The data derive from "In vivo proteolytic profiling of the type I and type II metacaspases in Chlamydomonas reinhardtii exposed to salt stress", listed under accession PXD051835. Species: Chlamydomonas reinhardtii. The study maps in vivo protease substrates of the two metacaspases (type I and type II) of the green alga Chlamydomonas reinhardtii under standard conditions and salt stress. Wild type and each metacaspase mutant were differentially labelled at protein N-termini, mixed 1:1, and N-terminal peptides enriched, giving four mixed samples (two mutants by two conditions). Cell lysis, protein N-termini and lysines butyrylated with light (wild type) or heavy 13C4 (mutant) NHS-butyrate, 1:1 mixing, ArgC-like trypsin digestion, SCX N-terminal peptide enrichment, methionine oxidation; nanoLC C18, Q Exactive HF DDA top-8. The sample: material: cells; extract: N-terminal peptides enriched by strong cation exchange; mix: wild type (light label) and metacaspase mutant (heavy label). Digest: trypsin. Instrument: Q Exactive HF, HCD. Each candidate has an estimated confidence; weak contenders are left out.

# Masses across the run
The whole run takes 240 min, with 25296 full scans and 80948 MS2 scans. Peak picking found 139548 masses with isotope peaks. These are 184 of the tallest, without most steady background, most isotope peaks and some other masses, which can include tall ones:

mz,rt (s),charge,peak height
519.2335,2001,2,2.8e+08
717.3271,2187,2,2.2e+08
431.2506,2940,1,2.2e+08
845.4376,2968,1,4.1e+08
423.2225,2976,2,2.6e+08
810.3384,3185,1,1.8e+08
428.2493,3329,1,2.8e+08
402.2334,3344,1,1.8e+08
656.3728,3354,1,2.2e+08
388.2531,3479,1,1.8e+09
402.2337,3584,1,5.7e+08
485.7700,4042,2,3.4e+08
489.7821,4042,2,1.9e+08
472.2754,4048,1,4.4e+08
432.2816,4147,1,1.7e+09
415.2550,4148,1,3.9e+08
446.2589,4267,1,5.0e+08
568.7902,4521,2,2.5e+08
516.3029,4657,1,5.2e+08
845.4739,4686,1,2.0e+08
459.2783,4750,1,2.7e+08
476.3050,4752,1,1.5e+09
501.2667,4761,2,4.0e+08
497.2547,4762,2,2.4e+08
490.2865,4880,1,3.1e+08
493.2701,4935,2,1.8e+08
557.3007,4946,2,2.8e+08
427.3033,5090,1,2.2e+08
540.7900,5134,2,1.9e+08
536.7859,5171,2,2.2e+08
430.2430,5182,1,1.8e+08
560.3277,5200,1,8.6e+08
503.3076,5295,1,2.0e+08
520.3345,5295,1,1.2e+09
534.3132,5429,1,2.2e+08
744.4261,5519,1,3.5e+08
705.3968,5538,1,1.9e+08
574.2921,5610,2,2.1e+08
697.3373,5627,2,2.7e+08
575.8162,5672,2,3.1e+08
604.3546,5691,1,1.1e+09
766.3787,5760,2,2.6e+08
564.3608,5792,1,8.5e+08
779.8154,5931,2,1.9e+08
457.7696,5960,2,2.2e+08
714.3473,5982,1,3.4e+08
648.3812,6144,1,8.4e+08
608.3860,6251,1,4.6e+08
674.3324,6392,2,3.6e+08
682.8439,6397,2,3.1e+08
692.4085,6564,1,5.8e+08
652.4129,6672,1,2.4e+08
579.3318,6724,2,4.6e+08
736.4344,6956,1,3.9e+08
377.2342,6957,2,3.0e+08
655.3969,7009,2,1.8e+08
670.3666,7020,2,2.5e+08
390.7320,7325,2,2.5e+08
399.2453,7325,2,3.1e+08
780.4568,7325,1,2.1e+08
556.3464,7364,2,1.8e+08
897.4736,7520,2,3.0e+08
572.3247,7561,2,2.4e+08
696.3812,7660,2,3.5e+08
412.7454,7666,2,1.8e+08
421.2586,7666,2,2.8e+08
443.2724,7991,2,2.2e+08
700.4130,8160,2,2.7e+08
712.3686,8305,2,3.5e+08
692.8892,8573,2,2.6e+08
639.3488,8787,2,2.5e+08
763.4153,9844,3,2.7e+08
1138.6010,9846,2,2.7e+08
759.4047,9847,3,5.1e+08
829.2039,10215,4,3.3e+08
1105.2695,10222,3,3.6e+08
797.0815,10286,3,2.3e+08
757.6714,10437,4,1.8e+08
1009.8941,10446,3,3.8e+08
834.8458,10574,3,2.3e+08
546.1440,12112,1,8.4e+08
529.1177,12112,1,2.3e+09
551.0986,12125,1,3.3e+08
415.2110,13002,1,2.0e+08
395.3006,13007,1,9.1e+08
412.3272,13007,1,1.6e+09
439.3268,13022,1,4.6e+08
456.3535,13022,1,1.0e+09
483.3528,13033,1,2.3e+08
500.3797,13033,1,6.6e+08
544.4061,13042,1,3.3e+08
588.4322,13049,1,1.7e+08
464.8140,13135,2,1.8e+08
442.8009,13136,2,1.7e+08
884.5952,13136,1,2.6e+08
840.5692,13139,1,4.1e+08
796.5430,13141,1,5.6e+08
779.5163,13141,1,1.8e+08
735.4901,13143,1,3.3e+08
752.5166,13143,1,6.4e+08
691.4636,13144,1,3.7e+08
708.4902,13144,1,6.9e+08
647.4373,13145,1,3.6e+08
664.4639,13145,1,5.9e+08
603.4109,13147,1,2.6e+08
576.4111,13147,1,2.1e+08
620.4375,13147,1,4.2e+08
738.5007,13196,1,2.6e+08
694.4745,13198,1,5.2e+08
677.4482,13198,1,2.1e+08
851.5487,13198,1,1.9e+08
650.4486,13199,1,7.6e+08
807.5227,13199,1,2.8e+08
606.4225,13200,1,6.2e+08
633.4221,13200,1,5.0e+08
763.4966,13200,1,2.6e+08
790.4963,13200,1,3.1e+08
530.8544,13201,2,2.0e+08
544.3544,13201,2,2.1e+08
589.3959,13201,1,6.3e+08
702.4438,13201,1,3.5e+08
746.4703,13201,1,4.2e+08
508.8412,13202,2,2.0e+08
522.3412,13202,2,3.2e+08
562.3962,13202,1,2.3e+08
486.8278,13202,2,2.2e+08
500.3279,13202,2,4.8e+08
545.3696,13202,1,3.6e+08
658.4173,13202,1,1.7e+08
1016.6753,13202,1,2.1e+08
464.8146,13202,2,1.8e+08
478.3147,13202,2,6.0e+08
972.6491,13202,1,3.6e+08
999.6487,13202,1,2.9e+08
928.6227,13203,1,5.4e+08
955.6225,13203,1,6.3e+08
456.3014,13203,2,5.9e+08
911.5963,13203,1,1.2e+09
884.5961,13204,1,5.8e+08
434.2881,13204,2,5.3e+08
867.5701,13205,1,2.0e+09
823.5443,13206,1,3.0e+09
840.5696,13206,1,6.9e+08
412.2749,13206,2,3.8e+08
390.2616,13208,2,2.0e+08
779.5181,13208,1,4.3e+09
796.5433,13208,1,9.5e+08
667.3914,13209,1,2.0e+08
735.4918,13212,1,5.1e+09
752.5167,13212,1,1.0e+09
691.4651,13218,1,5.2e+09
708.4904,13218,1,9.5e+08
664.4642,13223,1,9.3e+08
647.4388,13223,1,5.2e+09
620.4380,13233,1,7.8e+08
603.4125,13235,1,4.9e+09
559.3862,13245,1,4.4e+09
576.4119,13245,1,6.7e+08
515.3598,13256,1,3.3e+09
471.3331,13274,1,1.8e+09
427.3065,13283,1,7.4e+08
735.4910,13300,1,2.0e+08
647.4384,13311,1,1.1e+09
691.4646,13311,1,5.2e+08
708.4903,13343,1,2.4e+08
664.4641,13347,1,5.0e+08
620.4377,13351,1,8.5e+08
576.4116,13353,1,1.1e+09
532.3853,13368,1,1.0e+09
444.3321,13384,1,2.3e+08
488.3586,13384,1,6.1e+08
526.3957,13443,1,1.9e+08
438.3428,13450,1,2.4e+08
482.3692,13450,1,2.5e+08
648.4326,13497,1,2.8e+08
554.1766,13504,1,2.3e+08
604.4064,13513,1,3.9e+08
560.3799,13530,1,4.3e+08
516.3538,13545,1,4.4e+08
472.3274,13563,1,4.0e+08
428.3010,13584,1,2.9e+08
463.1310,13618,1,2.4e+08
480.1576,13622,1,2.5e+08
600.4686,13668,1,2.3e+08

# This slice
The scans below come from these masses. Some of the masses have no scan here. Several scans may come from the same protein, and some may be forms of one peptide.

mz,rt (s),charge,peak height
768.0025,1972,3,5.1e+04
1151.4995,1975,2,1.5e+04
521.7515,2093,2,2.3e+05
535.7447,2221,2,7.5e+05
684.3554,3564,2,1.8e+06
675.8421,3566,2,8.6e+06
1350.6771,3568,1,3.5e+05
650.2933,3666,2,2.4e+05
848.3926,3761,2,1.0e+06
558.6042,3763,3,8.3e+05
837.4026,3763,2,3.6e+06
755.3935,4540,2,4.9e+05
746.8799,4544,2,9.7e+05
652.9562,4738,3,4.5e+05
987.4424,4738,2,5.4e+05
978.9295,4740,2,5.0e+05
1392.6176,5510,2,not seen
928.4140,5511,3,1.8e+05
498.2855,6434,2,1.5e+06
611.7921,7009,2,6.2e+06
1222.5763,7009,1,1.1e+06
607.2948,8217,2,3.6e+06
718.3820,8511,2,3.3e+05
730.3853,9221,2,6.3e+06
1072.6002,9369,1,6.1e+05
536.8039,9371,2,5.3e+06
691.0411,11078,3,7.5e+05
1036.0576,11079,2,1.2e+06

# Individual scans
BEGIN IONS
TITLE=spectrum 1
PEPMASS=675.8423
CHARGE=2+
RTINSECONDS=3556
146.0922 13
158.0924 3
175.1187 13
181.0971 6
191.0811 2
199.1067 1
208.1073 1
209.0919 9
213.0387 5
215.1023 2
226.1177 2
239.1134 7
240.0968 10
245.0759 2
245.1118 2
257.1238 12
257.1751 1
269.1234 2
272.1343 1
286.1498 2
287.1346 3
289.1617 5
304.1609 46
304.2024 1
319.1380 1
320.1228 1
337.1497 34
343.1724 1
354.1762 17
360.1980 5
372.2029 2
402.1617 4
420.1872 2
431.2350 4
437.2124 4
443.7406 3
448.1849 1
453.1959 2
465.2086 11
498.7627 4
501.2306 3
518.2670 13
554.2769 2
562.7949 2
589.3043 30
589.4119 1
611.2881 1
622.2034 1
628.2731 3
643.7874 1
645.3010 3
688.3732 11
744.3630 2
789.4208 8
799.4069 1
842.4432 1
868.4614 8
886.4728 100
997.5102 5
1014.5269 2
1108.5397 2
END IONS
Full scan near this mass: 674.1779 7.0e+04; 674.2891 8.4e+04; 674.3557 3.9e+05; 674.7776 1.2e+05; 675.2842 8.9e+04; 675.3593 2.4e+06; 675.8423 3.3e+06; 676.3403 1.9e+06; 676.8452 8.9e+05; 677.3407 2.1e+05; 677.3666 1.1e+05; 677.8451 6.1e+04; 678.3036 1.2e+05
Peptide: [Gln->pyro-Glu]-QPQQPTVASAAGGR
Estimated probability: 99%
Explained peaks: y1-NH3 (158.0924), y1 (175.1187), a2 (181.0971), b2-H2O (191.0811), internal PT (199.1067), b2 (209.0919), internal PQ (226.1177), internal QQ (257.1238), y3-NH3 (272.1343), y7-H2O(2+) (286.1498), internal SAAG (287.1346), y3 (289.1617), b3-H2O (319.1380), b3-NH3 (320.1228), b3 (337.1497), y4-NH3 (343.1724), internal PQQ (354.1762), y4 (360.1980), y5 (431.2350), a4 (437.2124), y10(2+) (443.7406), b4-NH3 (448.1849), b4 (465.2086), y11-H2O(2+) (498.7627), y6 (518.2670), y12-H2O(2+) (562.7949), y7 (589.3043), b6-H2O (645.3010), y8 (688.3732), b7-H2O (744.3630), y9 (789.4208), y10-H2O (868.4614), y10 (886.4728), y11-NH3 (997.5102), y11 (1014.5269)

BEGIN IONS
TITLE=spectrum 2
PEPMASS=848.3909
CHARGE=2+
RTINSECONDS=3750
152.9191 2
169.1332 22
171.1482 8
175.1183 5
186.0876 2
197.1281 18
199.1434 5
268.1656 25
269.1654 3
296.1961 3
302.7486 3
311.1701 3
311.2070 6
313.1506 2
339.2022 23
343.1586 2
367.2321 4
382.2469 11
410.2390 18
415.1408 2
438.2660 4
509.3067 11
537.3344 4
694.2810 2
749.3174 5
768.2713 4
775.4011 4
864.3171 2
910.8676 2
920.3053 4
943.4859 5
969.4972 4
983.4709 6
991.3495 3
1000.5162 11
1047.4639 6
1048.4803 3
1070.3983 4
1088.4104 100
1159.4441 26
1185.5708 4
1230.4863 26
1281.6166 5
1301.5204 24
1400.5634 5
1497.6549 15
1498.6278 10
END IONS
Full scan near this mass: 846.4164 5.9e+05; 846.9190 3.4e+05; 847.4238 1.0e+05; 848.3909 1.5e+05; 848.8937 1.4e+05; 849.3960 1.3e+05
Peptide: VVPVAAAPAGSSSGSDAGSS plus a sodium ion in place of a proton (+21.982 Da), site not determined
Estimated probability: 40%
Lower-ranked matches: something else 60%
Explained peaks: internal VP-CO (169.1332), a2 (171.1482), internal VP (197.1281), b2 (199.1434), internal PVA (268.1656), b3 (296.1961), internal AAAP (311.1701), internal PAGS (313.1506), internal PVAA (339.2022), internal VPVA (367.2321), internal PVAAA (410.2390), b6 (537.3344), y11 (920.3053), y12 (991.3495), y13-H2O (1070.3983), y13 (1088.4104), y14 (1159.4441), y15 (1230.4863), y16 (1301.5204), y17 (1400.5634), y18 (1497.6549)

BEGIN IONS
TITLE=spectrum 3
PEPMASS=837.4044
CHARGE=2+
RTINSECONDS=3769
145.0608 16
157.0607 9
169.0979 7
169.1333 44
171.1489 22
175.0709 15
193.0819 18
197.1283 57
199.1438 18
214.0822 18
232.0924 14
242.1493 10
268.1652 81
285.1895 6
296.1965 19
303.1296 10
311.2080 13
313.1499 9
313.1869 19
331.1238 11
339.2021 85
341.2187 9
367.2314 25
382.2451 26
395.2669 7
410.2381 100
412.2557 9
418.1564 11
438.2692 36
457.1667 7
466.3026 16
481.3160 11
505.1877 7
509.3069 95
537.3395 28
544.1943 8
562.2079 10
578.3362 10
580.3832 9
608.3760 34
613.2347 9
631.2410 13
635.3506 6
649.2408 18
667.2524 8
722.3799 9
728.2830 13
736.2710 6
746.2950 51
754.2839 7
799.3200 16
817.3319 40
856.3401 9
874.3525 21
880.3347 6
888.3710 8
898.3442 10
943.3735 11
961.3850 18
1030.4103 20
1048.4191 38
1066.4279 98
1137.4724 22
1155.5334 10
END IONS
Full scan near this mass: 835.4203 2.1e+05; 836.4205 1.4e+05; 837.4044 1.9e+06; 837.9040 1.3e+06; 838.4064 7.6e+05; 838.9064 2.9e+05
Peptide: VVPVAAAPAGSSSGSDAGSS
Estimated probability: 99%
Explained peaks: a2 (171.1489), y2-H2O (175.0709), y2 (193.0819), b2 (199.1438), y3-H2O (232.0924), internal VAA (242.1493), internal PVA (268.1652), b3 (296.1965), y4-H2O (303.1296), internal PAGS (313.1499), internal VAAA (313.1869), internal GSDA (331.1238), internal PVAA (339.2021), internal VPVA (367.2314), b4 (395.2669), internal PVAAA (410.2381), y5-H2O (418.1564), b5 (466.3026), y6-H2O (505.1877), b6 (537.3395), y7-H2O (562.2079), a7 (580.3832), b7 (608.3760), y8-H2O (649.2408), y8 (667.2524), y9-H2O (736.2710), y9 (754.2839), y11-H2O (880.3347), y11 (898.3442), y13-H2O (1048.4191), y13 (1066.4279), y14 (1137.4724)

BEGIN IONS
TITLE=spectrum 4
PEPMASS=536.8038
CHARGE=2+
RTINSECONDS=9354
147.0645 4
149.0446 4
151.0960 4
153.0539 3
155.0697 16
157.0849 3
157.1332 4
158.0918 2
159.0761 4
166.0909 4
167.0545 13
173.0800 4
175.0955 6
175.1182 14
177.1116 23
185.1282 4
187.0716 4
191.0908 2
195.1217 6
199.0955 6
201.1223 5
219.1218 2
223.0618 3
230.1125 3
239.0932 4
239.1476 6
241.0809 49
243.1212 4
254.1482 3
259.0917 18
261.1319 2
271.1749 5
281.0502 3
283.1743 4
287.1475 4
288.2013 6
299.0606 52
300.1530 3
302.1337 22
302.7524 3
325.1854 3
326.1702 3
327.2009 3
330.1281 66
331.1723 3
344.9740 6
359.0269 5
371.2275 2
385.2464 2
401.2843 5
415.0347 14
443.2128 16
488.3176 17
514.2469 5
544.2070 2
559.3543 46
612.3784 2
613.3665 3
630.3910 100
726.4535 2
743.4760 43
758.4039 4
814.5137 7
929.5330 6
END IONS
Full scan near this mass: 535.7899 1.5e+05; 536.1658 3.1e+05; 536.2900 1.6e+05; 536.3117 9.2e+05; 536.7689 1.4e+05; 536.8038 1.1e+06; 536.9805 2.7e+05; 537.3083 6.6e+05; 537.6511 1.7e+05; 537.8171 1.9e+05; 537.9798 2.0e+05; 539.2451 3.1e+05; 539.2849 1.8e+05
Peptide: [Acetyl]-TDALAASLLR
Estimated probability: 99%
Explained peaks: internal AL-CO (157.1332), y1-NH3 (158.0918), internal AS (159.0761), y1 (175.1182), internal AL (185.1282), internal DA (187.0716), internal SL (201.1223), internal AAS (230.1125), b2-H2O (241.0809), b2 (259.0917), y2-NH3 (271.1749), y2 (288.2013), internal DAL (300.1530), a3 (302.1337), internal ALAA (327.2009), b3 (330.1281), internal ASLL (385.2464), y3 (401.2843), b4 (443.2128), y4 (488.3176), b5 (514.2469), y5 (559.3543), y6-H2O (612.3784), y6-NH3 (613.3665), y6 (630.3910), y7-NH3 (726.4535), y7 (743.4760), y8 (814.5137), y9 (929.5330)

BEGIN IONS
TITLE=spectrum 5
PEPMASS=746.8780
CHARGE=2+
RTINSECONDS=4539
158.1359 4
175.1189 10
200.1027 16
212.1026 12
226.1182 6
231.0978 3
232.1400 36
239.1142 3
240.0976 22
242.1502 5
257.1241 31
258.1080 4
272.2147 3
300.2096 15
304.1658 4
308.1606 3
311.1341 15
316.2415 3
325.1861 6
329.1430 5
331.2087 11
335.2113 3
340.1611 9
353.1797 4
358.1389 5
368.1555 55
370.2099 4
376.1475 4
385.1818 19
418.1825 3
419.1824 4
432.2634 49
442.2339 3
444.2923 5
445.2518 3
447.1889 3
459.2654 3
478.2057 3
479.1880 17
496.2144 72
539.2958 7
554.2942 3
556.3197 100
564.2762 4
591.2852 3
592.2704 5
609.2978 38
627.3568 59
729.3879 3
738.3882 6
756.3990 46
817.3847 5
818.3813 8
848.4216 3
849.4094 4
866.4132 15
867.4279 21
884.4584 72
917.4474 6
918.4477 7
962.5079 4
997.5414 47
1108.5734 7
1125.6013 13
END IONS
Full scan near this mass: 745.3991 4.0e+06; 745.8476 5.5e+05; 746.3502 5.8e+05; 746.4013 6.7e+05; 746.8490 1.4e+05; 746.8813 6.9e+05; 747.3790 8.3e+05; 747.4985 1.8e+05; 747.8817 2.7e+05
Peptide: [Gln->pyro-Glu]-QGAQQLQEAPQVGR
Estimated probability: 99%
Explained peaks: y1 (175.1189), internal AQ (200.1027), a3 (212.1026), internal PQ (226.1182), y2 (232.1400), b3 (240.0976), internal QL (242.1502), internal QQ (257.1241), internal QE (258.1080), internal QEA-H2O (311.1341), internal PQV (325.1861), internal QEA (329.1430), y3 (331.2087), a4 (340.1611), b4 (368.1555), internal QQL (370.2099), internal GAQQ (385.1818), y4 (459.2654), b5-H2O (478.2057), b5-NH3 (479.1880), b5 (496.2144), y5-NH3 (539.2958), y10-H2O(2+) (554.2942), y5 (556.3197), b6-H2O (591.2852), b6-NH3 (592.2704), b6 (609.2978), y6 (627.3568), y7-H2O (738.3882), y7 (756.3990), y8-NH3 (867.4279), y8 (884.4584), y9 (997.5414), y10-NH3 (1108.5734), y10 (1125.6013)

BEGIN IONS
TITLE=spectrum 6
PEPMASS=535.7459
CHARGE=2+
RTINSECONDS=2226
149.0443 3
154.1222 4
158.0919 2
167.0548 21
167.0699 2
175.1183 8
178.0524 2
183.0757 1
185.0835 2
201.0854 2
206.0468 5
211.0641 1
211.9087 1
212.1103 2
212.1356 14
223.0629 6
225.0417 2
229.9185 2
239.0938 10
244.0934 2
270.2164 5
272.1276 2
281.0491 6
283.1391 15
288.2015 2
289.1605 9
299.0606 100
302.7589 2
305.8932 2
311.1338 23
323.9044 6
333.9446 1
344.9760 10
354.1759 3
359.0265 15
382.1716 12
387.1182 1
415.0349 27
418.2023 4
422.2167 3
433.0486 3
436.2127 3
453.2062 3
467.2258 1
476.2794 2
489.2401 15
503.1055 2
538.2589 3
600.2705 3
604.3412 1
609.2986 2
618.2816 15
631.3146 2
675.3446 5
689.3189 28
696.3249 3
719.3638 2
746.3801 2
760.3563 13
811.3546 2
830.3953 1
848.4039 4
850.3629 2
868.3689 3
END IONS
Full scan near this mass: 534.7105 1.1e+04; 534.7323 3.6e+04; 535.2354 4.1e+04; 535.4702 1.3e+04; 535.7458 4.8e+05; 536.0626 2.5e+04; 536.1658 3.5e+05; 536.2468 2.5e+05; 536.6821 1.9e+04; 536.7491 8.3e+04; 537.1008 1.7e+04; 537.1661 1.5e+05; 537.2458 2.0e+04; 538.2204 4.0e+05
Peptide: [Gln->pyro-Glu]-QGAAAAEAEGGR
Estimated probability: 99%
Explained peaks: y1-NH3 (158.0919), y1 (175.1183), internal EGG (244.0934), a4 (283.1391), y3 (289.1605), b4 (311.1338), a5 (354.1759), b5 (382.1716), y4 (418.2023), b6 (453.2062), y5 (489.2401), y6-H2O (600.2705), y6 (618.2816), y7 (689.3189), y8 (760.3563)

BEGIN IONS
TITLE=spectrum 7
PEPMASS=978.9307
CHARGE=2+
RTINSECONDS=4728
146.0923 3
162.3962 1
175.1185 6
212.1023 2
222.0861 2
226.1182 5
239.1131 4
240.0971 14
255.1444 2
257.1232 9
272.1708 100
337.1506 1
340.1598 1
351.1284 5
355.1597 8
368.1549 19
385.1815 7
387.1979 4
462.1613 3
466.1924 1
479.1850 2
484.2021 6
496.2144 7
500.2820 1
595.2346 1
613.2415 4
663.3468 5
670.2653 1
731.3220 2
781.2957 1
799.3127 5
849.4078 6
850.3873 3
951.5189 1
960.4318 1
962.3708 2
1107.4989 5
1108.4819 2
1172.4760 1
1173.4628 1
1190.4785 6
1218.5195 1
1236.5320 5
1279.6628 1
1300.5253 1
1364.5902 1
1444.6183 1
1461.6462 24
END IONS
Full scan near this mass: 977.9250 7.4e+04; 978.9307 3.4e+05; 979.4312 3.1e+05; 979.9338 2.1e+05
Peptide: [Gln->pyro-Glu]-QQQQPQEEEGEYIDPR
Estimated probability: 99%
Explained peaks: y1 (175.1185), a2 (212.1023), b2-H2O (222.0861), internal QP (226.1182), b2 (240.0971), y2-NH3 (255.1444), internal QQ (257.1232), y2 (272.1708), internal PQE-H2O (337.1506), a3 (340.1598), b3-NH3 (351.1284), internal PQE (355.1597), b3 (368.1549), internal QQQ (385.1815), y3 (387.1979), b4-NH3 (479.1850), internal PQEE (484.2021), b4 (496.2144), y4 (500.2820), internal PQEEE (613.2415), y5 (663.3468), internal PQEEEG (670.2653), y12(2+) (731.3220), y7 (849.4078), y14-H2O(2+) (850.3873), y8-H2O (960.4318), y9 (1107.4989), y10-H2O (1218.5195), y10 (1236.5320), y11 (1364.5902), y12-NH3 (1444.6183), y12 (1461.6462)

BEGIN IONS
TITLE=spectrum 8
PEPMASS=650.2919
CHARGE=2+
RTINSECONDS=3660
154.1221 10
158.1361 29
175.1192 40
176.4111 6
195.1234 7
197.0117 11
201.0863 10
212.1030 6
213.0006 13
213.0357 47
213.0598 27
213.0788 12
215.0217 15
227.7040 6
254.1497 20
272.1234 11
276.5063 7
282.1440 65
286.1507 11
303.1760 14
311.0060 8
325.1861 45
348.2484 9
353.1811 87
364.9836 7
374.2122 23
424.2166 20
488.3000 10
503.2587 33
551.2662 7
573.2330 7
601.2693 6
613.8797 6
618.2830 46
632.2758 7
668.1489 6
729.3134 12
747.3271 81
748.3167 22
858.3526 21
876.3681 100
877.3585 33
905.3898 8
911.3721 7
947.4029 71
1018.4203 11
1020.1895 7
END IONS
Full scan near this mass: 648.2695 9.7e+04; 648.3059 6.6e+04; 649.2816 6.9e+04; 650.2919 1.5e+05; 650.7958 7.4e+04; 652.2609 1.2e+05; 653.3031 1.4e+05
Peptide: [Gln->pyro-Glu]-QGLAAEEDEAQR
Estimated probability: 99%
Explained peaks: y1 (175.1192), internal AE (201.0863), a3 (254.1497), internal AAE (272.1234), b3 (282.1440), y2-NH3 (286.1507), y2 (303.1760), a4 (325.1861), b4 (353.1811), y3 (374.2122), b5 (424.2166), y4 (503.2587), y5 (618.2830), y6-H2O (729.3134), y6 (747.3271), y7-H2O (858.3526), y7 (876.3681), y8 (947.4029)

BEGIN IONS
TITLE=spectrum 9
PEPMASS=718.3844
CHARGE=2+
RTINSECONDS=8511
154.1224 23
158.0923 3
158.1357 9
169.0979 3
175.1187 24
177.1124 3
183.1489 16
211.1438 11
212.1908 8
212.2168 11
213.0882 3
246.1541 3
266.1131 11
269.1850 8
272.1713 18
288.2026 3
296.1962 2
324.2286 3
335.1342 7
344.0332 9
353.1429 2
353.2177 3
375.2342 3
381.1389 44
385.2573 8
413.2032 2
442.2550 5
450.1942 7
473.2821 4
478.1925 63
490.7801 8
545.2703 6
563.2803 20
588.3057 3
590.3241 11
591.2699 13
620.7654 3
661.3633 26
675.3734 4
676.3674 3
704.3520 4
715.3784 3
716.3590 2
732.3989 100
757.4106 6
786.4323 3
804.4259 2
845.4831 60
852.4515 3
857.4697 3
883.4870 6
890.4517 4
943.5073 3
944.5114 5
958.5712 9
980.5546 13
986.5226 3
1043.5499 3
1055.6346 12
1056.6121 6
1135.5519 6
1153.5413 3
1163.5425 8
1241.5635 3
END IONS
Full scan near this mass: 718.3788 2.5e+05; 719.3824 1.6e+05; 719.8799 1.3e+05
Peptide: [Gln->pyro-Glu]-QGPDPLIAASQSLR
Estimated probability: 99%
Explained peaks: y1-NH3 (158.0923), y1 (175.1187), internal PL-CO (183.1489), internal PL (211.1438), internal PD (213.0882), b3 (266.1131), y2 (288.2026), internal PLI (324.2286), a4 (353.1429), y3 (375.2342), b4 (381.1389), a5 (450.1942), b5 (478.1925), y5 (590.3241), y6 (661.3633), y7-NH3 (715.3784), y7 (732.3989), y8 (845.4831), y9 (958.5712)

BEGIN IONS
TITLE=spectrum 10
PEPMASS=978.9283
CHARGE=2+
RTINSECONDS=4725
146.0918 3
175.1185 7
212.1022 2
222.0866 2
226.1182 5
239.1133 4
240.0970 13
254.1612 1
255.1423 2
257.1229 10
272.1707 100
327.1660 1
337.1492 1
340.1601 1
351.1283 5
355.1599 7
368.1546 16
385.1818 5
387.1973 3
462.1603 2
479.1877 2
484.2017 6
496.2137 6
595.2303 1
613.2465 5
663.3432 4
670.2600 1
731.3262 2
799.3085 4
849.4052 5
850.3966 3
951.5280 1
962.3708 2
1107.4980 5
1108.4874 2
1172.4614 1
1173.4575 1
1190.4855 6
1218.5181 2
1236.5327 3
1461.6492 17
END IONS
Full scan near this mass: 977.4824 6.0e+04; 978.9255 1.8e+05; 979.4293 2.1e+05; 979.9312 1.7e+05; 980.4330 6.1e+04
The same precursor as scan 7 and at about the same time. Shared peaks include that scan's y2, y3, y5, y7, y9, y10, y12 and y12(2+).
Peptide: [Gln->pyro-Glu]-QQQQPQEEEGEYIDPR
Estimated probability: 99%
Explained peaks: y1 (175.1185), a2 (212.1022), b2-H2O (222.0866), internal QP (226.1182), b2 (240.0970), y2-H2O (254.1612), y2-NH3 (255.1423), internal QQ (257.1229), y2 (272.1707), internal PQE-H2O (337.1492), a3 (340.1601), b3-NH3 (351.1283), internal PQE (355.1599), b3 (368.1546), internal QQQ (385.1818), y3 (387.1973), b4-NH3 (479.1877), internal PQEE (484.2017), b4 (496.2137), internal PQEEE (613.2465), y5 (663.3432), y12(2+) (731.3262), y7 (849.4052), y9 (1107.4980), y10-H2O (1218.5181), y10 (1236.5327), y12 (1461.6492)

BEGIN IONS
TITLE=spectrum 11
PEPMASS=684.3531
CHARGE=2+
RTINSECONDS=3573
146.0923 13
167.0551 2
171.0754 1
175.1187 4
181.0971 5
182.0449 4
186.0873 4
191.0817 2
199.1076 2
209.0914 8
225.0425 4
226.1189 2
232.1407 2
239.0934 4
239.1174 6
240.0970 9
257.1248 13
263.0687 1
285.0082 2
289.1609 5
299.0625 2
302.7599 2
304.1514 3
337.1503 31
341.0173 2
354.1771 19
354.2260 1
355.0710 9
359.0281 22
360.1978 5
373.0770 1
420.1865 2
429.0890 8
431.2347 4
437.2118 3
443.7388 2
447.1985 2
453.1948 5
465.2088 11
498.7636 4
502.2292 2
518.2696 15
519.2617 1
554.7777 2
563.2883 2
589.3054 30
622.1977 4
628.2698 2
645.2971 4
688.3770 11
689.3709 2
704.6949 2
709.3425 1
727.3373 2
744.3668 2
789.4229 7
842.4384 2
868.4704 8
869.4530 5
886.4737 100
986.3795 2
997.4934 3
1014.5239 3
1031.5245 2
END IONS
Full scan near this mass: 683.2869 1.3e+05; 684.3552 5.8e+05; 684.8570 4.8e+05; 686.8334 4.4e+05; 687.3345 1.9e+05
Against scan 1, the neutral mass is about 17.02 Da heavier. The peaks in common include scan 1's y5, y6, y7, y8, y9, y10, y10(2+) and y11. Shifted by that mass: scan 1's b2 to 226.1189, b3 to 354.1771.
Peptide: QPQQPTVASAAGGR
Estimated probability: 99%
Explained peaks: y1 (175.1187), internal PT-H2O (181.0971), internal AGG (186.0873), internal PT (199.1076), b2-NH3 (209.0914), b2 (226.1189), y2 (232.1407), internal QQ (257.1248), y3 (289.1609), b3-NH3 (337.1503), b3 (354.1771), y4 (360.1978), y5 (431.2347), y10(2+) (443.7388), b4-NH3 (465.2088), y11-H2O(2+) (498.7636), y6 (518.2696), y12-NH3(2+) (563.2883), y7 (589.3054), y8 (688.3770), y9 (789.4229), y10-H2O (868.4704), y10-NH3 (869.4530), y10 (886.4737), y11-NH3 (997.4934), y11 (1014.5239)

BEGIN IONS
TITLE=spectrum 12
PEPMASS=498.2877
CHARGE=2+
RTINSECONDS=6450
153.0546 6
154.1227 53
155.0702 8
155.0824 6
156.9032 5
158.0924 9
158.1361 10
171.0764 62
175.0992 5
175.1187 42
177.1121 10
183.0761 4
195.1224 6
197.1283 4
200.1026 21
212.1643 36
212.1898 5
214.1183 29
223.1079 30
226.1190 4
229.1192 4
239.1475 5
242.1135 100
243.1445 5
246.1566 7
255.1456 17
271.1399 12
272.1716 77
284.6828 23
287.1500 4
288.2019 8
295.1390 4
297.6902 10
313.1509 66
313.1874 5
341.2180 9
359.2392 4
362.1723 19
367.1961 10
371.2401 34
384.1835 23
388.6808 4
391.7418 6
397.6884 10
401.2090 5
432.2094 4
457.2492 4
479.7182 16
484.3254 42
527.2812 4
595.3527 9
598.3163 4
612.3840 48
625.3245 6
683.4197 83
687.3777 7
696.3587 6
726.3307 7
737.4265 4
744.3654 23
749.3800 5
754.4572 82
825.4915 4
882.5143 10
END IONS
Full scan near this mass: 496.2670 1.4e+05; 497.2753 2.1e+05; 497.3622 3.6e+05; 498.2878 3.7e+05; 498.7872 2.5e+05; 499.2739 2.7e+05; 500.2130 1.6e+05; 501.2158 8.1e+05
Peptide: [Acetyl]-AGAAAQLVPR
Estimated probability: 99%
Explained peaks: y1-NH3 (158.0924), b2 (171.0764), y1 (175.1187), internal VP (197.1283), internal AQ (200.1026), a3 (214.1183), b3 (242.1135), y2-NH3 (255.1456), internal AAQ (271.1399), y2 (272.1716), b4-H2O (295.1390), b4 (313.1509), internal AQL (313.1874), internal QLV (341.2180), y3 (371.2401), b5 (384.1835), y4 (484.3254), y5-NH3 (595.3527), y5 (612.3840), b7 (625.3245), y6 (683.4197), y7-NH3 (737.4265), y7 (754.4572), y8 (825.4915), y9 (882.5143)

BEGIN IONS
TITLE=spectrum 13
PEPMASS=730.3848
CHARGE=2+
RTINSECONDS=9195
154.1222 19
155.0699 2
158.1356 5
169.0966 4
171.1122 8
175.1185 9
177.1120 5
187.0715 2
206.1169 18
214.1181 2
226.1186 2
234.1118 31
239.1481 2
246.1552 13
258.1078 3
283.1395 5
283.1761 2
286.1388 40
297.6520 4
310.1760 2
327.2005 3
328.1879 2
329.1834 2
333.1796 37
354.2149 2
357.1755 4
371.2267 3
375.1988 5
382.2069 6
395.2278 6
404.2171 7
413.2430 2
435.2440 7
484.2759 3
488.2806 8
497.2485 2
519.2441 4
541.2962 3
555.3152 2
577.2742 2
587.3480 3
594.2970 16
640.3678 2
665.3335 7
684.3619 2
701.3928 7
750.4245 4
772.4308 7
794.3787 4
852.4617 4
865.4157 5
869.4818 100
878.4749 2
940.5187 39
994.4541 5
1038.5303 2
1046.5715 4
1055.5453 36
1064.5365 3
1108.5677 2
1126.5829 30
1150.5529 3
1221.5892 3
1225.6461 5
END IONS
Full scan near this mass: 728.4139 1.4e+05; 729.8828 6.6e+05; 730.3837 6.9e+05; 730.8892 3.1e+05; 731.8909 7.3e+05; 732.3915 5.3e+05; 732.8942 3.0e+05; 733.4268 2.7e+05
Peptide: AYVADAPANVLEAR
Estimated probability: 99%
Explained peaks: internal AP (169.0966), internal VA (171.1122), y1 (175.1185), internal AD (187.0715), internal NV (214.1181), y2 (246.1552), internal ADA (258.1078), internal PAN (283.1395), internal VAD (286.1388), internal NVL (327.2005), internal VADA (357.1755), y3 (375.1988), internal PANV (382.2069), y8(2+) (435.2440), y4 (488.2806), y5 (587.3480), y6-NH3 (684.3619), y6 (701.3928), y7 (772.4308), y8-NH3 (852.4617), y8 (869.4818), y9 (940.5187), y10 (1055.5453), y11-H2O (1108.5677), y11 (1126.5829), y12 (1225.6461)

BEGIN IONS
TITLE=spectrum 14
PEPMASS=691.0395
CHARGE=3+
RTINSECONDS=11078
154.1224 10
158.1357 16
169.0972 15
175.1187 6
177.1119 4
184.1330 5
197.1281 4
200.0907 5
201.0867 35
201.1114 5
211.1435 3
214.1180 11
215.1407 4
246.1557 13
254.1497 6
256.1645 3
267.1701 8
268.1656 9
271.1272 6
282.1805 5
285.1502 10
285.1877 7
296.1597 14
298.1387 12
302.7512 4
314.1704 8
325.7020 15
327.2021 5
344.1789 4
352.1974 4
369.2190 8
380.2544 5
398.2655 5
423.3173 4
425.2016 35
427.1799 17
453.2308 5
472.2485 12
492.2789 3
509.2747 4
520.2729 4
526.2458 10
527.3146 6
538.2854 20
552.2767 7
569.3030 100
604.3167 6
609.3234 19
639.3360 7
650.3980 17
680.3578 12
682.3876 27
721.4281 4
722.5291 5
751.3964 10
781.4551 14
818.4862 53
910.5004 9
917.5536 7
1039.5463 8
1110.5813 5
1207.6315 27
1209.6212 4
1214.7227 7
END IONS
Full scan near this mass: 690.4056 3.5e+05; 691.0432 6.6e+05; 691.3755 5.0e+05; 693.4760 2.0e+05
Peptide: [Gln->pyro-Glu]-QLAELAAALPAEEVLPPEAR
Estimated probability: 99%
Explained peaks: internal PA (169.0972), y1 (175.1187), a2 (197.1281), internal AE (201.0867), internal LP (211.1435), internal AAA (214.1180), y2 (246.1557), internal LAA (256.1645), a3 (268.1656), internal ALP (282.1805), b3 (296.1597), internal PAE (298.1387), internal LAE (314.1704), internal LAAA (327.2021), b4 (425.2016), internal PAEE (427.1799), y4 (472.2485), y9(2+) (520.2729), internal PAEEV (526.2458), b5 (538.2854), y5-NH3 (552.2767), y5 (569.3030), y11(2+) (604.3167), b6 (609.3234), internal PAEEVL (639.3360), b7 (680.3578), y6 (682.3876), b8 (751.3964), y7 (781.4551), y8 (910.5004), y9 (1039.5463), y10 (1110.5813), y11 (1207.6315)

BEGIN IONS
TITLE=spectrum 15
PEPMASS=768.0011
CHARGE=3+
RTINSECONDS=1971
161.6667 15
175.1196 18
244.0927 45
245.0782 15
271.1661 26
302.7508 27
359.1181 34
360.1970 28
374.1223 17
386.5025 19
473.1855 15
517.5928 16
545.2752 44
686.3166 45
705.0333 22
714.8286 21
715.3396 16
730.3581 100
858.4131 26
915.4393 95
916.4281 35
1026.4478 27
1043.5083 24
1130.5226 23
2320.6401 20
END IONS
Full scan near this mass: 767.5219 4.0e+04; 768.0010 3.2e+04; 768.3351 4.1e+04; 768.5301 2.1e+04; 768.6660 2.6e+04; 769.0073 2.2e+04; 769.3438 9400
Peptide: DQDEEVASGPGSSQGQGQGQGGAR
Estimated probability: 99%
Explained peaks: y1 (175.1196), b2 (244.0927), b3 (359.1181), y4 (360.1970), internal DEEV (473.1855), y6 (545.2752), y15(2+) (686.3166), y16(2+) (714.8286), y8 (730.3581), y9 (858.4131), y10 (915.4393), y11 (1043.5083), y12 (1130.5226)

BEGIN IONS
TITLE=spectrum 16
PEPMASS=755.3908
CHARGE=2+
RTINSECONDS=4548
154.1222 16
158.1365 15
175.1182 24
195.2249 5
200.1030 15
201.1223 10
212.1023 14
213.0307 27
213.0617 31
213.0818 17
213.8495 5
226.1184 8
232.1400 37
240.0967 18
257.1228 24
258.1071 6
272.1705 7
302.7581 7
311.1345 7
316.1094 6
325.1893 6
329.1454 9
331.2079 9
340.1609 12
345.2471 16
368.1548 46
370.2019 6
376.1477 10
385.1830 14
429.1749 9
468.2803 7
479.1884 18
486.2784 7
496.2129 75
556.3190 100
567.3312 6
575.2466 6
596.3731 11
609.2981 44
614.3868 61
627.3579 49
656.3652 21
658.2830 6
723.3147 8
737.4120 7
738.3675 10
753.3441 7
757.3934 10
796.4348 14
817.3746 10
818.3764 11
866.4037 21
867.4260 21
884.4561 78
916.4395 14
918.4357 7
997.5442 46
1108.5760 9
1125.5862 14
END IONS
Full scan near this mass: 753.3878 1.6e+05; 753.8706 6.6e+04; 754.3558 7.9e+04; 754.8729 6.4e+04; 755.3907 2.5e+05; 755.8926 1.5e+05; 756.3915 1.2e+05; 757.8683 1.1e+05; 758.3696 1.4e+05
Against scan 5, the neutral mass is about 17.03 Da heavier. The peaks in common include that scan's y1, y2, y3, y5, y6, y8, y9 and y10. Shifted by that mass: scan 5's b3 to 257.1228, b4 to 385.1830.
Peptide: QGAQQLQEAPQVGR
Estimated probability: 99%
Explained peaks: y1 (175.1182), internal AQ (200.1030), internal PQ (226.1184), y2 (232.1400), b3-NH3 (240.0967), b3 (257.1228), internal QE (258.1071), internal QEA-H2O (311.1345), internal QEA (329.1454), y3 (331.2079), b4-NH3 (368.1548), b4 (385.1830), b5-NH3 (496.2129), y5 (556.3190), b6-NH3 (609.2981), y6 (627.3579), b8-NH3 (866.4037), y8-NH3 (867.4260), y8 (884.4561), y9 (997.5442), y10-NH3 (1108.5760), y10 (1125.5862)

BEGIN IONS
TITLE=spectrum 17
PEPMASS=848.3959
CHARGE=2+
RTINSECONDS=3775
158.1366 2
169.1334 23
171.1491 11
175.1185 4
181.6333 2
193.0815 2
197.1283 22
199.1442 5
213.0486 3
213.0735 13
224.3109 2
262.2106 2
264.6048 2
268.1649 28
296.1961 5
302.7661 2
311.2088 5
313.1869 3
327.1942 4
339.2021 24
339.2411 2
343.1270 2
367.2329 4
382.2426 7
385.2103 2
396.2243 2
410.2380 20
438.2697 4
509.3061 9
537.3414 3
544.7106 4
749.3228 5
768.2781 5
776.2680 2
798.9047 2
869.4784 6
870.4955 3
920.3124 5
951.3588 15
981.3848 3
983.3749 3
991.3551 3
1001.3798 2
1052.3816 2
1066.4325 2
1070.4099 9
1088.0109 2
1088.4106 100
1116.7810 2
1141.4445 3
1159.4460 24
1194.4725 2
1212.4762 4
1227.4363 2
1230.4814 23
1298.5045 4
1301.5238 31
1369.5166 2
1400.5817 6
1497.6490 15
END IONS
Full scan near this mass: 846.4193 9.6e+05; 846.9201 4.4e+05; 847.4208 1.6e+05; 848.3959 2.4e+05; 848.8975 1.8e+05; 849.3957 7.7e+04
Relative to scan 3, this peptide measures about 21.98 Da heavier. Shared peaks include scan 3's b2, b3, b6 and y2. Moved by the same mass: scan 3's y9 to 776.2680, y11 to 920.3124, y13 to 1088.4106, y14 to 1159.4460.
Peptide: VVPVAAAPAGSSSGSDAGSS, carrying a sodium ion in place of a proton (+21.982 Da) at an undetermined site
Estimated probability: 90%
Explained peaks: internal VP-CO (169.1334), a2 (171.1491), y2 (193.0815), internal VP (197.1283), b2 (199.1442), internal PVA (268.1649), b3 (296.1961), internal VAAA (313.1869), internal PVAA (339.2021), internal VPVA (367.2329), internal PVAAA (410.2380), b6 (537.3414), y9 (776.2680), y11 (920.3124), y12 (991.3551), y13 (1088.4106), y14-H2O (1141.4445), y14 (1159.4460), y15-H2O (1212.4762), y15 (1230.4814), y16 (1301.5238), y17 (1400.5817), y18 (1497.6490)

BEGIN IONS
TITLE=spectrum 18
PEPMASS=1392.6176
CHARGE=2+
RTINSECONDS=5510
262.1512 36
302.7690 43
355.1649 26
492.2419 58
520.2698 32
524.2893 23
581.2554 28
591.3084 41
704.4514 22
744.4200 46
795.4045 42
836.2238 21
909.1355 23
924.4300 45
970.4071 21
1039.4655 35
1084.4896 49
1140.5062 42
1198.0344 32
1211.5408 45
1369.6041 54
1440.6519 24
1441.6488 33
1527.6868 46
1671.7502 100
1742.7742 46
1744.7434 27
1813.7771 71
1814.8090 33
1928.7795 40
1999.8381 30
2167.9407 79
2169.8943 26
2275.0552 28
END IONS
Peptide: AGSSSPEPAADAAGSSASAATDEGFVTESR as its M+1 isotope
Estimated probability: 99%
Explained peaks: y2 (262.1512), y4 (492.2419), internal PEPAAD (581.2554), y5 (591.3084), y7 (795.4045), y8 (924.4300), b11 (970.4071), y9 (1039.4655), y23(2+) (1084.4896), y10 (1140.5062), y11 (1211.5408), y13 (1369.6041), y14 (1440.6519), y14 13C (1441.6488), y15 (1527.6868), y17 (1671.7502), y18 (1742.7742), b21 (1744.7434), y23 (2167.9407)

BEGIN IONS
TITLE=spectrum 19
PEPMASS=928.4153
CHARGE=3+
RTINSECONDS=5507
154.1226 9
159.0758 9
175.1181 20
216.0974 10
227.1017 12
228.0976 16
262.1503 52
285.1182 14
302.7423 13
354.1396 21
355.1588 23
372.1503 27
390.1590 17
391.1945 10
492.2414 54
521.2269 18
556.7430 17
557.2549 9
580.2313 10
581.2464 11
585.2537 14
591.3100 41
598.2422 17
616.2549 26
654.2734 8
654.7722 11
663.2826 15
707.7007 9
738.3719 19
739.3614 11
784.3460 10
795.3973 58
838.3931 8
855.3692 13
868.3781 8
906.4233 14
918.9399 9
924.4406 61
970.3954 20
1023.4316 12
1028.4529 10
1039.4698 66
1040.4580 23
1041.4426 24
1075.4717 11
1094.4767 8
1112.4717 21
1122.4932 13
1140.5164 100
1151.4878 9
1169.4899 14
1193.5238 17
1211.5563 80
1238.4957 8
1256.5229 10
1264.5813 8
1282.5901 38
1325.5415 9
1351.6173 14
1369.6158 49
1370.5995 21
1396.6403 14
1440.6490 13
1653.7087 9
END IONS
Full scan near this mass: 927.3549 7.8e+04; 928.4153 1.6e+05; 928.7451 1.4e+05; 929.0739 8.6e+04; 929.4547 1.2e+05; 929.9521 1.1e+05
Peptide: AGSSSPEPAADAAGSSASAATDEGFVTESR
Estimated probability: 99%
Explained peaks: internal SA (159.0758), y1 (175.1181), b3 (216.0974), internal PE (227.1017), y2 (262.1503), b4-H2O (285.1182), internal PAAD (355.1588), b5-H2O (372.1503), b5 (390.1590), y3 (391.1945), y4 (492.2414), y5 (591.3100), b7-H2O (598.2422), b7 (616.2549), y6 (738.3719), b9 (784.3460), y7 (795.3973), b10 (855.3692), y8-H2O (906.4233), y8 (924.4406), b11 (970.3954), b12-H2O (1023.4316), y9 (1039.4698), b12 (1041.4426), y23-H2O(2+) (1075.4717), b13-H2O (1094.4767), b13 (1112.4717), y10-H2O (1122.4932), y10 (1140.5164), b14-H2O (1151.4878), b14 (1169.4899), y11-H2O (1193.5238), y11 (1211.5563), b15 (1256.5229), y12-H2O (1264.5813), y12 (1282.5901), b16-H2O (1325.5415), y13-H2O (1351.6173), y13 (1369.6158), y14 (1440.6490), y17-H2O (1653.7087)

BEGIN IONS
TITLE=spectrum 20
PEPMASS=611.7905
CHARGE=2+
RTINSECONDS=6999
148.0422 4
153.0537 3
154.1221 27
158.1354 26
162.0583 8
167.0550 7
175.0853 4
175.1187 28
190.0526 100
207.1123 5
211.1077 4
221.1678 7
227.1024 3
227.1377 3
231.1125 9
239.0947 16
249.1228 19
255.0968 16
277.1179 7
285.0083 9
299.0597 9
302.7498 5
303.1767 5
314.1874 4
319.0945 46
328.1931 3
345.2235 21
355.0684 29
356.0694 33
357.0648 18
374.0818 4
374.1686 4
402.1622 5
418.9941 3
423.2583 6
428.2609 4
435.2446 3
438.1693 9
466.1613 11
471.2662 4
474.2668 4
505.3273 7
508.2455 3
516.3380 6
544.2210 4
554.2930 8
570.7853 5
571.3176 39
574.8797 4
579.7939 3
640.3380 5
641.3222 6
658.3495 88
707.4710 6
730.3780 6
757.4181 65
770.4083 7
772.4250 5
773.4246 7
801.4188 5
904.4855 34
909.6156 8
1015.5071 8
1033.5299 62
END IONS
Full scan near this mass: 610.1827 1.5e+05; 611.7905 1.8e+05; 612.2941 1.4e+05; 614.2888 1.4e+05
Peptide: [Acetyl]-M[Oxidation]EFVSPEGLR
Estimated probability: 99%
Explained peaks: a1 (162.0583), y1 (175.1187), b1 (190.0526), internal PE (227.1024), internal EF-CO (249.1228), b2-CH4SO (255.0968), internal EF (277.1179), b2 (319.0945), y3-NH3 (328.1931), y3 (345.2235), b3-CH4SO (402.1622), a3 (438.1693), b3 (466.1613), y4 (474.2668), y5-NH3 (554.2930), y5 (571.3176), precursor-CH4SO(2+) (579.7939), y6-H2O (640.3380), y6-NH3 (641.3222), y6 (658.3495), y7 (757.4181), y8 (904.4855), y9 (1033.5299)

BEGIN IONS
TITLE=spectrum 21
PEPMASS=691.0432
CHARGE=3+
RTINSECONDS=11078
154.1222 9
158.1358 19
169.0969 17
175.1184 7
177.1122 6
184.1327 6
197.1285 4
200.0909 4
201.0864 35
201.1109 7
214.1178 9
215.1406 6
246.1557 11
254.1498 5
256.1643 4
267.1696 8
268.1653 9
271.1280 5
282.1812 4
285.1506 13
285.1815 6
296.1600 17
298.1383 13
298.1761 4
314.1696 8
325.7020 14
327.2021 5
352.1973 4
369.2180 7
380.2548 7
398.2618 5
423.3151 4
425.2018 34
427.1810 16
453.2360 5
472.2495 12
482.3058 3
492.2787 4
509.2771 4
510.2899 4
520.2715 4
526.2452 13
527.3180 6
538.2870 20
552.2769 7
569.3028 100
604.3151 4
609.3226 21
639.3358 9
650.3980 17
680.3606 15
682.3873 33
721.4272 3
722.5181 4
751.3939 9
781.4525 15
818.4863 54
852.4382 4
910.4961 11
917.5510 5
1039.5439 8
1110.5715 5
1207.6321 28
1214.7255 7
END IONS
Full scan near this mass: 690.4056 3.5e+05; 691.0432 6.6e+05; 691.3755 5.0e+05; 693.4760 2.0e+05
Same precursor as scan 14 and at about the same time. Recurring here: scan 14's y6, y7, y8, y9, y9(2+), y10, y11 and y11(2+).
Peptide: [Gln->pyro-Glu]-QLAELAAALPAEEVLPPEAR
Estimated probability: 99%
Explained peaks: internal PA (169.0969), y1 (175.1184), a2 (197.1285), internal AE (201.0864), internal AAA (214.1178), y2 (246.1557), internal LAA (256.1643), a3 (268.1653), internal ALP (282.1812), y5(2+) (285.1506), b3 (296.1600), internal PAE (298.1383), internal LAE (314.1696), internal LAAA (327.2021), b4 (425.2018), internal PAEE (427.1810), y4 (472.2495), a5 (510.2899), y9(2+) (520.2715), internal PAEEV (526.2452), b5 (538.2870), y5-NH3 (552.2769), y5 (569.3028), y11(2+) (604.3151), b6 (609.3226), internal PAEEVL (639.3358), b7 (680.3606), y6 (682.3873), b8 (751.3939), y7 (781.4525), y8 (910.4961), y9 (1039.5439), y10 (1110.5715), y11 (1207.6321)

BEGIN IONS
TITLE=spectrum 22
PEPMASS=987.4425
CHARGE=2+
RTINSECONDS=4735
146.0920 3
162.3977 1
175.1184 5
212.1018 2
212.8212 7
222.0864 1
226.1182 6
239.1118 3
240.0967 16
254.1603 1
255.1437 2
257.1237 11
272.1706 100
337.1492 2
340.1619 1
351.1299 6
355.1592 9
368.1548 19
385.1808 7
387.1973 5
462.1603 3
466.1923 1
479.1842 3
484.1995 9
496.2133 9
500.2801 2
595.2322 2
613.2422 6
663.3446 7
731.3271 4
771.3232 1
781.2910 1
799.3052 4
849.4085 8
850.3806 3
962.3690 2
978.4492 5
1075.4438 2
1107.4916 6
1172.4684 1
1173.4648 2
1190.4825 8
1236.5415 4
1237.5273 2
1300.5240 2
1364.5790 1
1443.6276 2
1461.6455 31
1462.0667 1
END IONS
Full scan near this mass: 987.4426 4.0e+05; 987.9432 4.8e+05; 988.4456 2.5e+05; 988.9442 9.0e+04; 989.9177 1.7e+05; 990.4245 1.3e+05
Against scan 7, the neutral mass is about 17.02 Da heavier. Recurring here: scan 7's y3, y4, y5, y7, y9, y10, y12 and y12(2+). Shifted by that mass: that scan's b2 to 257.1237, b3 to 385.1808.
Peptide: QQQQPQEEEGEYIDPR
Estimated probability: 99%
Explained peaks: y1 (175.1184), internal QP (226.1182), b2-H2O (239.1118), b2-NH3 (240.0967), y2-H2O (254.1603), y2-NH3 (255.1437), b2 (257.1237), y2 (272.1706), internal PQE-H2O (337.1492), internal PQE (355.1592), b3-NH3 (368.1548), b3 (385.1808), y3 (387.1973), internal PQEE (484.1995), b4-NH3 (496.2133), y4 (500.2801), internal PQEEE (613.2422), y5 (663.3446), y12(2+) (731.3271), y7 (849.4085), y8 (978.4492), y9 (1107.4916), y10 (1236.5415), y12-H2O (1443.6276), y12 (1461.6455)

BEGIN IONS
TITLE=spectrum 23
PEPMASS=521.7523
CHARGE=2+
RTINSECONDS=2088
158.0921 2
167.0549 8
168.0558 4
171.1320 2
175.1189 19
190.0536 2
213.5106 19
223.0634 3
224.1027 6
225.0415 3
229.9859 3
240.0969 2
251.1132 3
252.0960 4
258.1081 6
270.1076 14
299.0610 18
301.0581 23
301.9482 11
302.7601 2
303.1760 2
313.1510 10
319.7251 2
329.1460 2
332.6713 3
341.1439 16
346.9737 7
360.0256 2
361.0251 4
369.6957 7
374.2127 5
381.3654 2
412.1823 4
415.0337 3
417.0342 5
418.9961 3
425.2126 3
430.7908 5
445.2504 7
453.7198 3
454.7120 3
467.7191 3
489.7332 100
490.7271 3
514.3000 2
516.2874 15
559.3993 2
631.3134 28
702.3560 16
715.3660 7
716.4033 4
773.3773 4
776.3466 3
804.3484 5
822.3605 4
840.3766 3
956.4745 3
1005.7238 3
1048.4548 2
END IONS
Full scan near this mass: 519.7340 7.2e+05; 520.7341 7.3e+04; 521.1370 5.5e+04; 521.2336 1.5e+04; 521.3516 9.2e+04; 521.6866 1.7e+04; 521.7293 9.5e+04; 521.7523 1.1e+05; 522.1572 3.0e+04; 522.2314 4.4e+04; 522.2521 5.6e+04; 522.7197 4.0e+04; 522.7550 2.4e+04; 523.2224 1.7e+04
Peptide: [Gln->pyro-Glu]-QSAAADAAAQR
Estimated probability: 99%
Explained peaks: y1-NH3 (158.0921), y1 (175.1189), b3-H2O (252.0960), internal AAD (258.1081), b3 (270.1076), y2 (303.1760), a4 (313.1510), internal AAAD (329.1460), b4 (341.1439), y3 (374.2127), b5 (412.1823), y4 (445.2504), y5 (516.2874), y6 (631.3134), y7 (702.3560), y8 (773.3773)

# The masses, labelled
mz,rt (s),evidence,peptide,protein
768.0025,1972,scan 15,DQDEEVASGPGSSQGQGQGQGGAR,Peptidase C19 ubiquitin carboxyl-terminal hydrolase domain-containing protein (A0A2K3CUI0)
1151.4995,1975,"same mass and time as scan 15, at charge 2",DQDEEVASGPGSSQGQGQGQGGAR,Peptidase C19 ubiquitin carboxyl-terminal hydrolase domain-containing protein (A0A2K3CUI0)
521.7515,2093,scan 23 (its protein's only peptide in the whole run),[Gln->pyro-Glu]-QSAAADAAAQR,RBR-type E3 ubiquitin transferase (A0A2K3DVN6) (rests on one peptide)
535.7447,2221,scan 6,[Gln->pyro-Glu]-QGAAAAEAEGGR,SAM-dependent MTase RsmB/NOP-type domain-containing protein (A0A2K3CMR1)
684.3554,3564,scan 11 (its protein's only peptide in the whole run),QPQQPTVASAAGGR,ATP-dependent RNA helicase (A0A2K3CTK9) (rests on one peptide)
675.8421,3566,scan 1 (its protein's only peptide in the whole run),[Gln->pyro-Glu]-QPQQPTVASAAGGR,ATP-dependent RNA helicase (A0A2K3CTK9) (rests on one peptide)
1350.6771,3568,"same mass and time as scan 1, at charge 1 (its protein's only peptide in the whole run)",[Gln->pyro-Glu]-QPQQPTVASAAGGR,ATP-dependent RNA helicase (A0A2K3CTK9) (rests on one peptide)
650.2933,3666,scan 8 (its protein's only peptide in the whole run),[Gln->pyro-Glu]-QGLAAEEDEAQR,FAP234 (rests on one peptide)
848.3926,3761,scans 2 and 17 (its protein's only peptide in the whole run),"VVPVAAAPAGSSSGSDAGSS, carrying a sodium ion in place of a proton (+21.982 Da) at an undetermined site",GTP cyclohydrolase II (A0A2K3DDB1) (rests on one peptide)
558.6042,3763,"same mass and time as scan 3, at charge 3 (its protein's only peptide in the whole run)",VVPVAAAPAGSSSGSDAGSS,GTP cyclohydrolase II (A0A2K3DDB1) (rests on one peptide)
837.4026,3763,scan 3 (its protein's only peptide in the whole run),VVPVAAAPAGSSSGSDAGSS,GTP cyclohydrolase II (A0A2K3DDB1) (rests on one peptide)
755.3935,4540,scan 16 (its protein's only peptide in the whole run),QGAQQLQEAPQVGR,CRAL-TRIO domain-containing protein (A0A2K3E494) (rests on one peptide)
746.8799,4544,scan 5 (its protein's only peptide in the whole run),[Gln->pyro-Glu]-QGAQQLQEAPQVGR,CRAL-TRIO domain-containing protein (A0A2K3E494) (rests on one peptide)
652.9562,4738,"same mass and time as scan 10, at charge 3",[Gln->pyro-Glu]-QQQQPQEEEGEYIDPR,SAM-dependent MTase RsmB/NOP-type domain-containing protein (A0A2K3CMR1)
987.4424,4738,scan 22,QQQQPQEEEGEYIDPR,SAM-dependent MTase RsmB/NOP-type domain-containing protein (A0A2K3CMR1)
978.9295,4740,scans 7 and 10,[Gln->pyro-Glu]-QQQQPQEEEGEYIDPR,SAM-dependent MTase RsmB/NOP-type domain-containing protein (A0A2K3CMR1)
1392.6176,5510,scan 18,AGSSSPEPAADAAGSSASAATDEGFVTESR as its M+1 isotope,Peptidase C19 ubiquitin carboxyl-terminal hydrolase domain-containing protein (A0A2K3CUI0)
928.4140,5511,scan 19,AGSSSPEPAADAAGSSASAATDEGFVTESR,Peptidase C19 ubiquitin carboxyl-terminal hydrolase domain-containing protein (A0A2K3CUI0)
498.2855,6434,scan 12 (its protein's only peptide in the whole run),[Acetyl]-AGAAAQLVPR,Uncharacterized protein (A0A2K3DRZ9) (rests on one peptide)
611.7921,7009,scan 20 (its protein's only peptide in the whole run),[Acetyl]-M[Oxidation]EFVSPEGLR,Uncharacterized protein (A8J275) (rests on one peptide)
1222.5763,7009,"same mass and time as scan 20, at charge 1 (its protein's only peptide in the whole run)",[Acetyl]-M[Oxidation]EFVSPEGLR,Uncharacterized protein (A8J275) (rests on one peptide)
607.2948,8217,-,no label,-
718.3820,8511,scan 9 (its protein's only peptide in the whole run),[Gln->pyro-Glu]-QGPDPLIAASQSLR,Uncharacterized protein (A0A2K3D877) (rests on one peptide)
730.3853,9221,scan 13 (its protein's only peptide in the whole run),AYVADAPANVLEAR,Uncharacterized protein (A8J4M8) (rests on one peptide)
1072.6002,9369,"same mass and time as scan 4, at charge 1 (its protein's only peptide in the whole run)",[Acetyl]-TDALAASLLR,E2 ubiquitin-conjugating enzyme (A8IYA3) (rests on one peptide)
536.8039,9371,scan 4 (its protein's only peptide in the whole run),[Acetyl]-TDALAASLLR,E2 ubiquitin-conjugating enzyme (A8IYA3) (rests on one peptide)
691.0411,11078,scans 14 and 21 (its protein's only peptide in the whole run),[Gln->pyro-Glu]-QLAELAAALPAEEVLPPEAR,Uncharacterized protein (A0A2K3DP04) (rests on one peptide)
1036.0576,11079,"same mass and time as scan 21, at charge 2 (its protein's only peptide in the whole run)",[Gln->pyro-Glu]-QLAELAAALPAEEVLPPEAR,Uncharacterized protein (A0A2K3DP04) (rests on one peptide)

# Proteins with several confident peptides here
- Scans 6, 7, 10 and 22: 2 peptides of SAM-dependent MTase RsmB/NOP-type domain-containing protein (CHLRE_50g761447v5, A0A2K3CMR1). These scans cover residues 138-153 and 672-683 of its 729 residues.
- Scans 15, 18 and 19: 2 peptides of Peptidase C19 ubiquitin carboxyl-terminal hydrolase domain-containing protein (CHLRE_16g670850v5, A0A2K3CUI0). These scans cover residues 929-958 and 968-991 of its 2780 residues.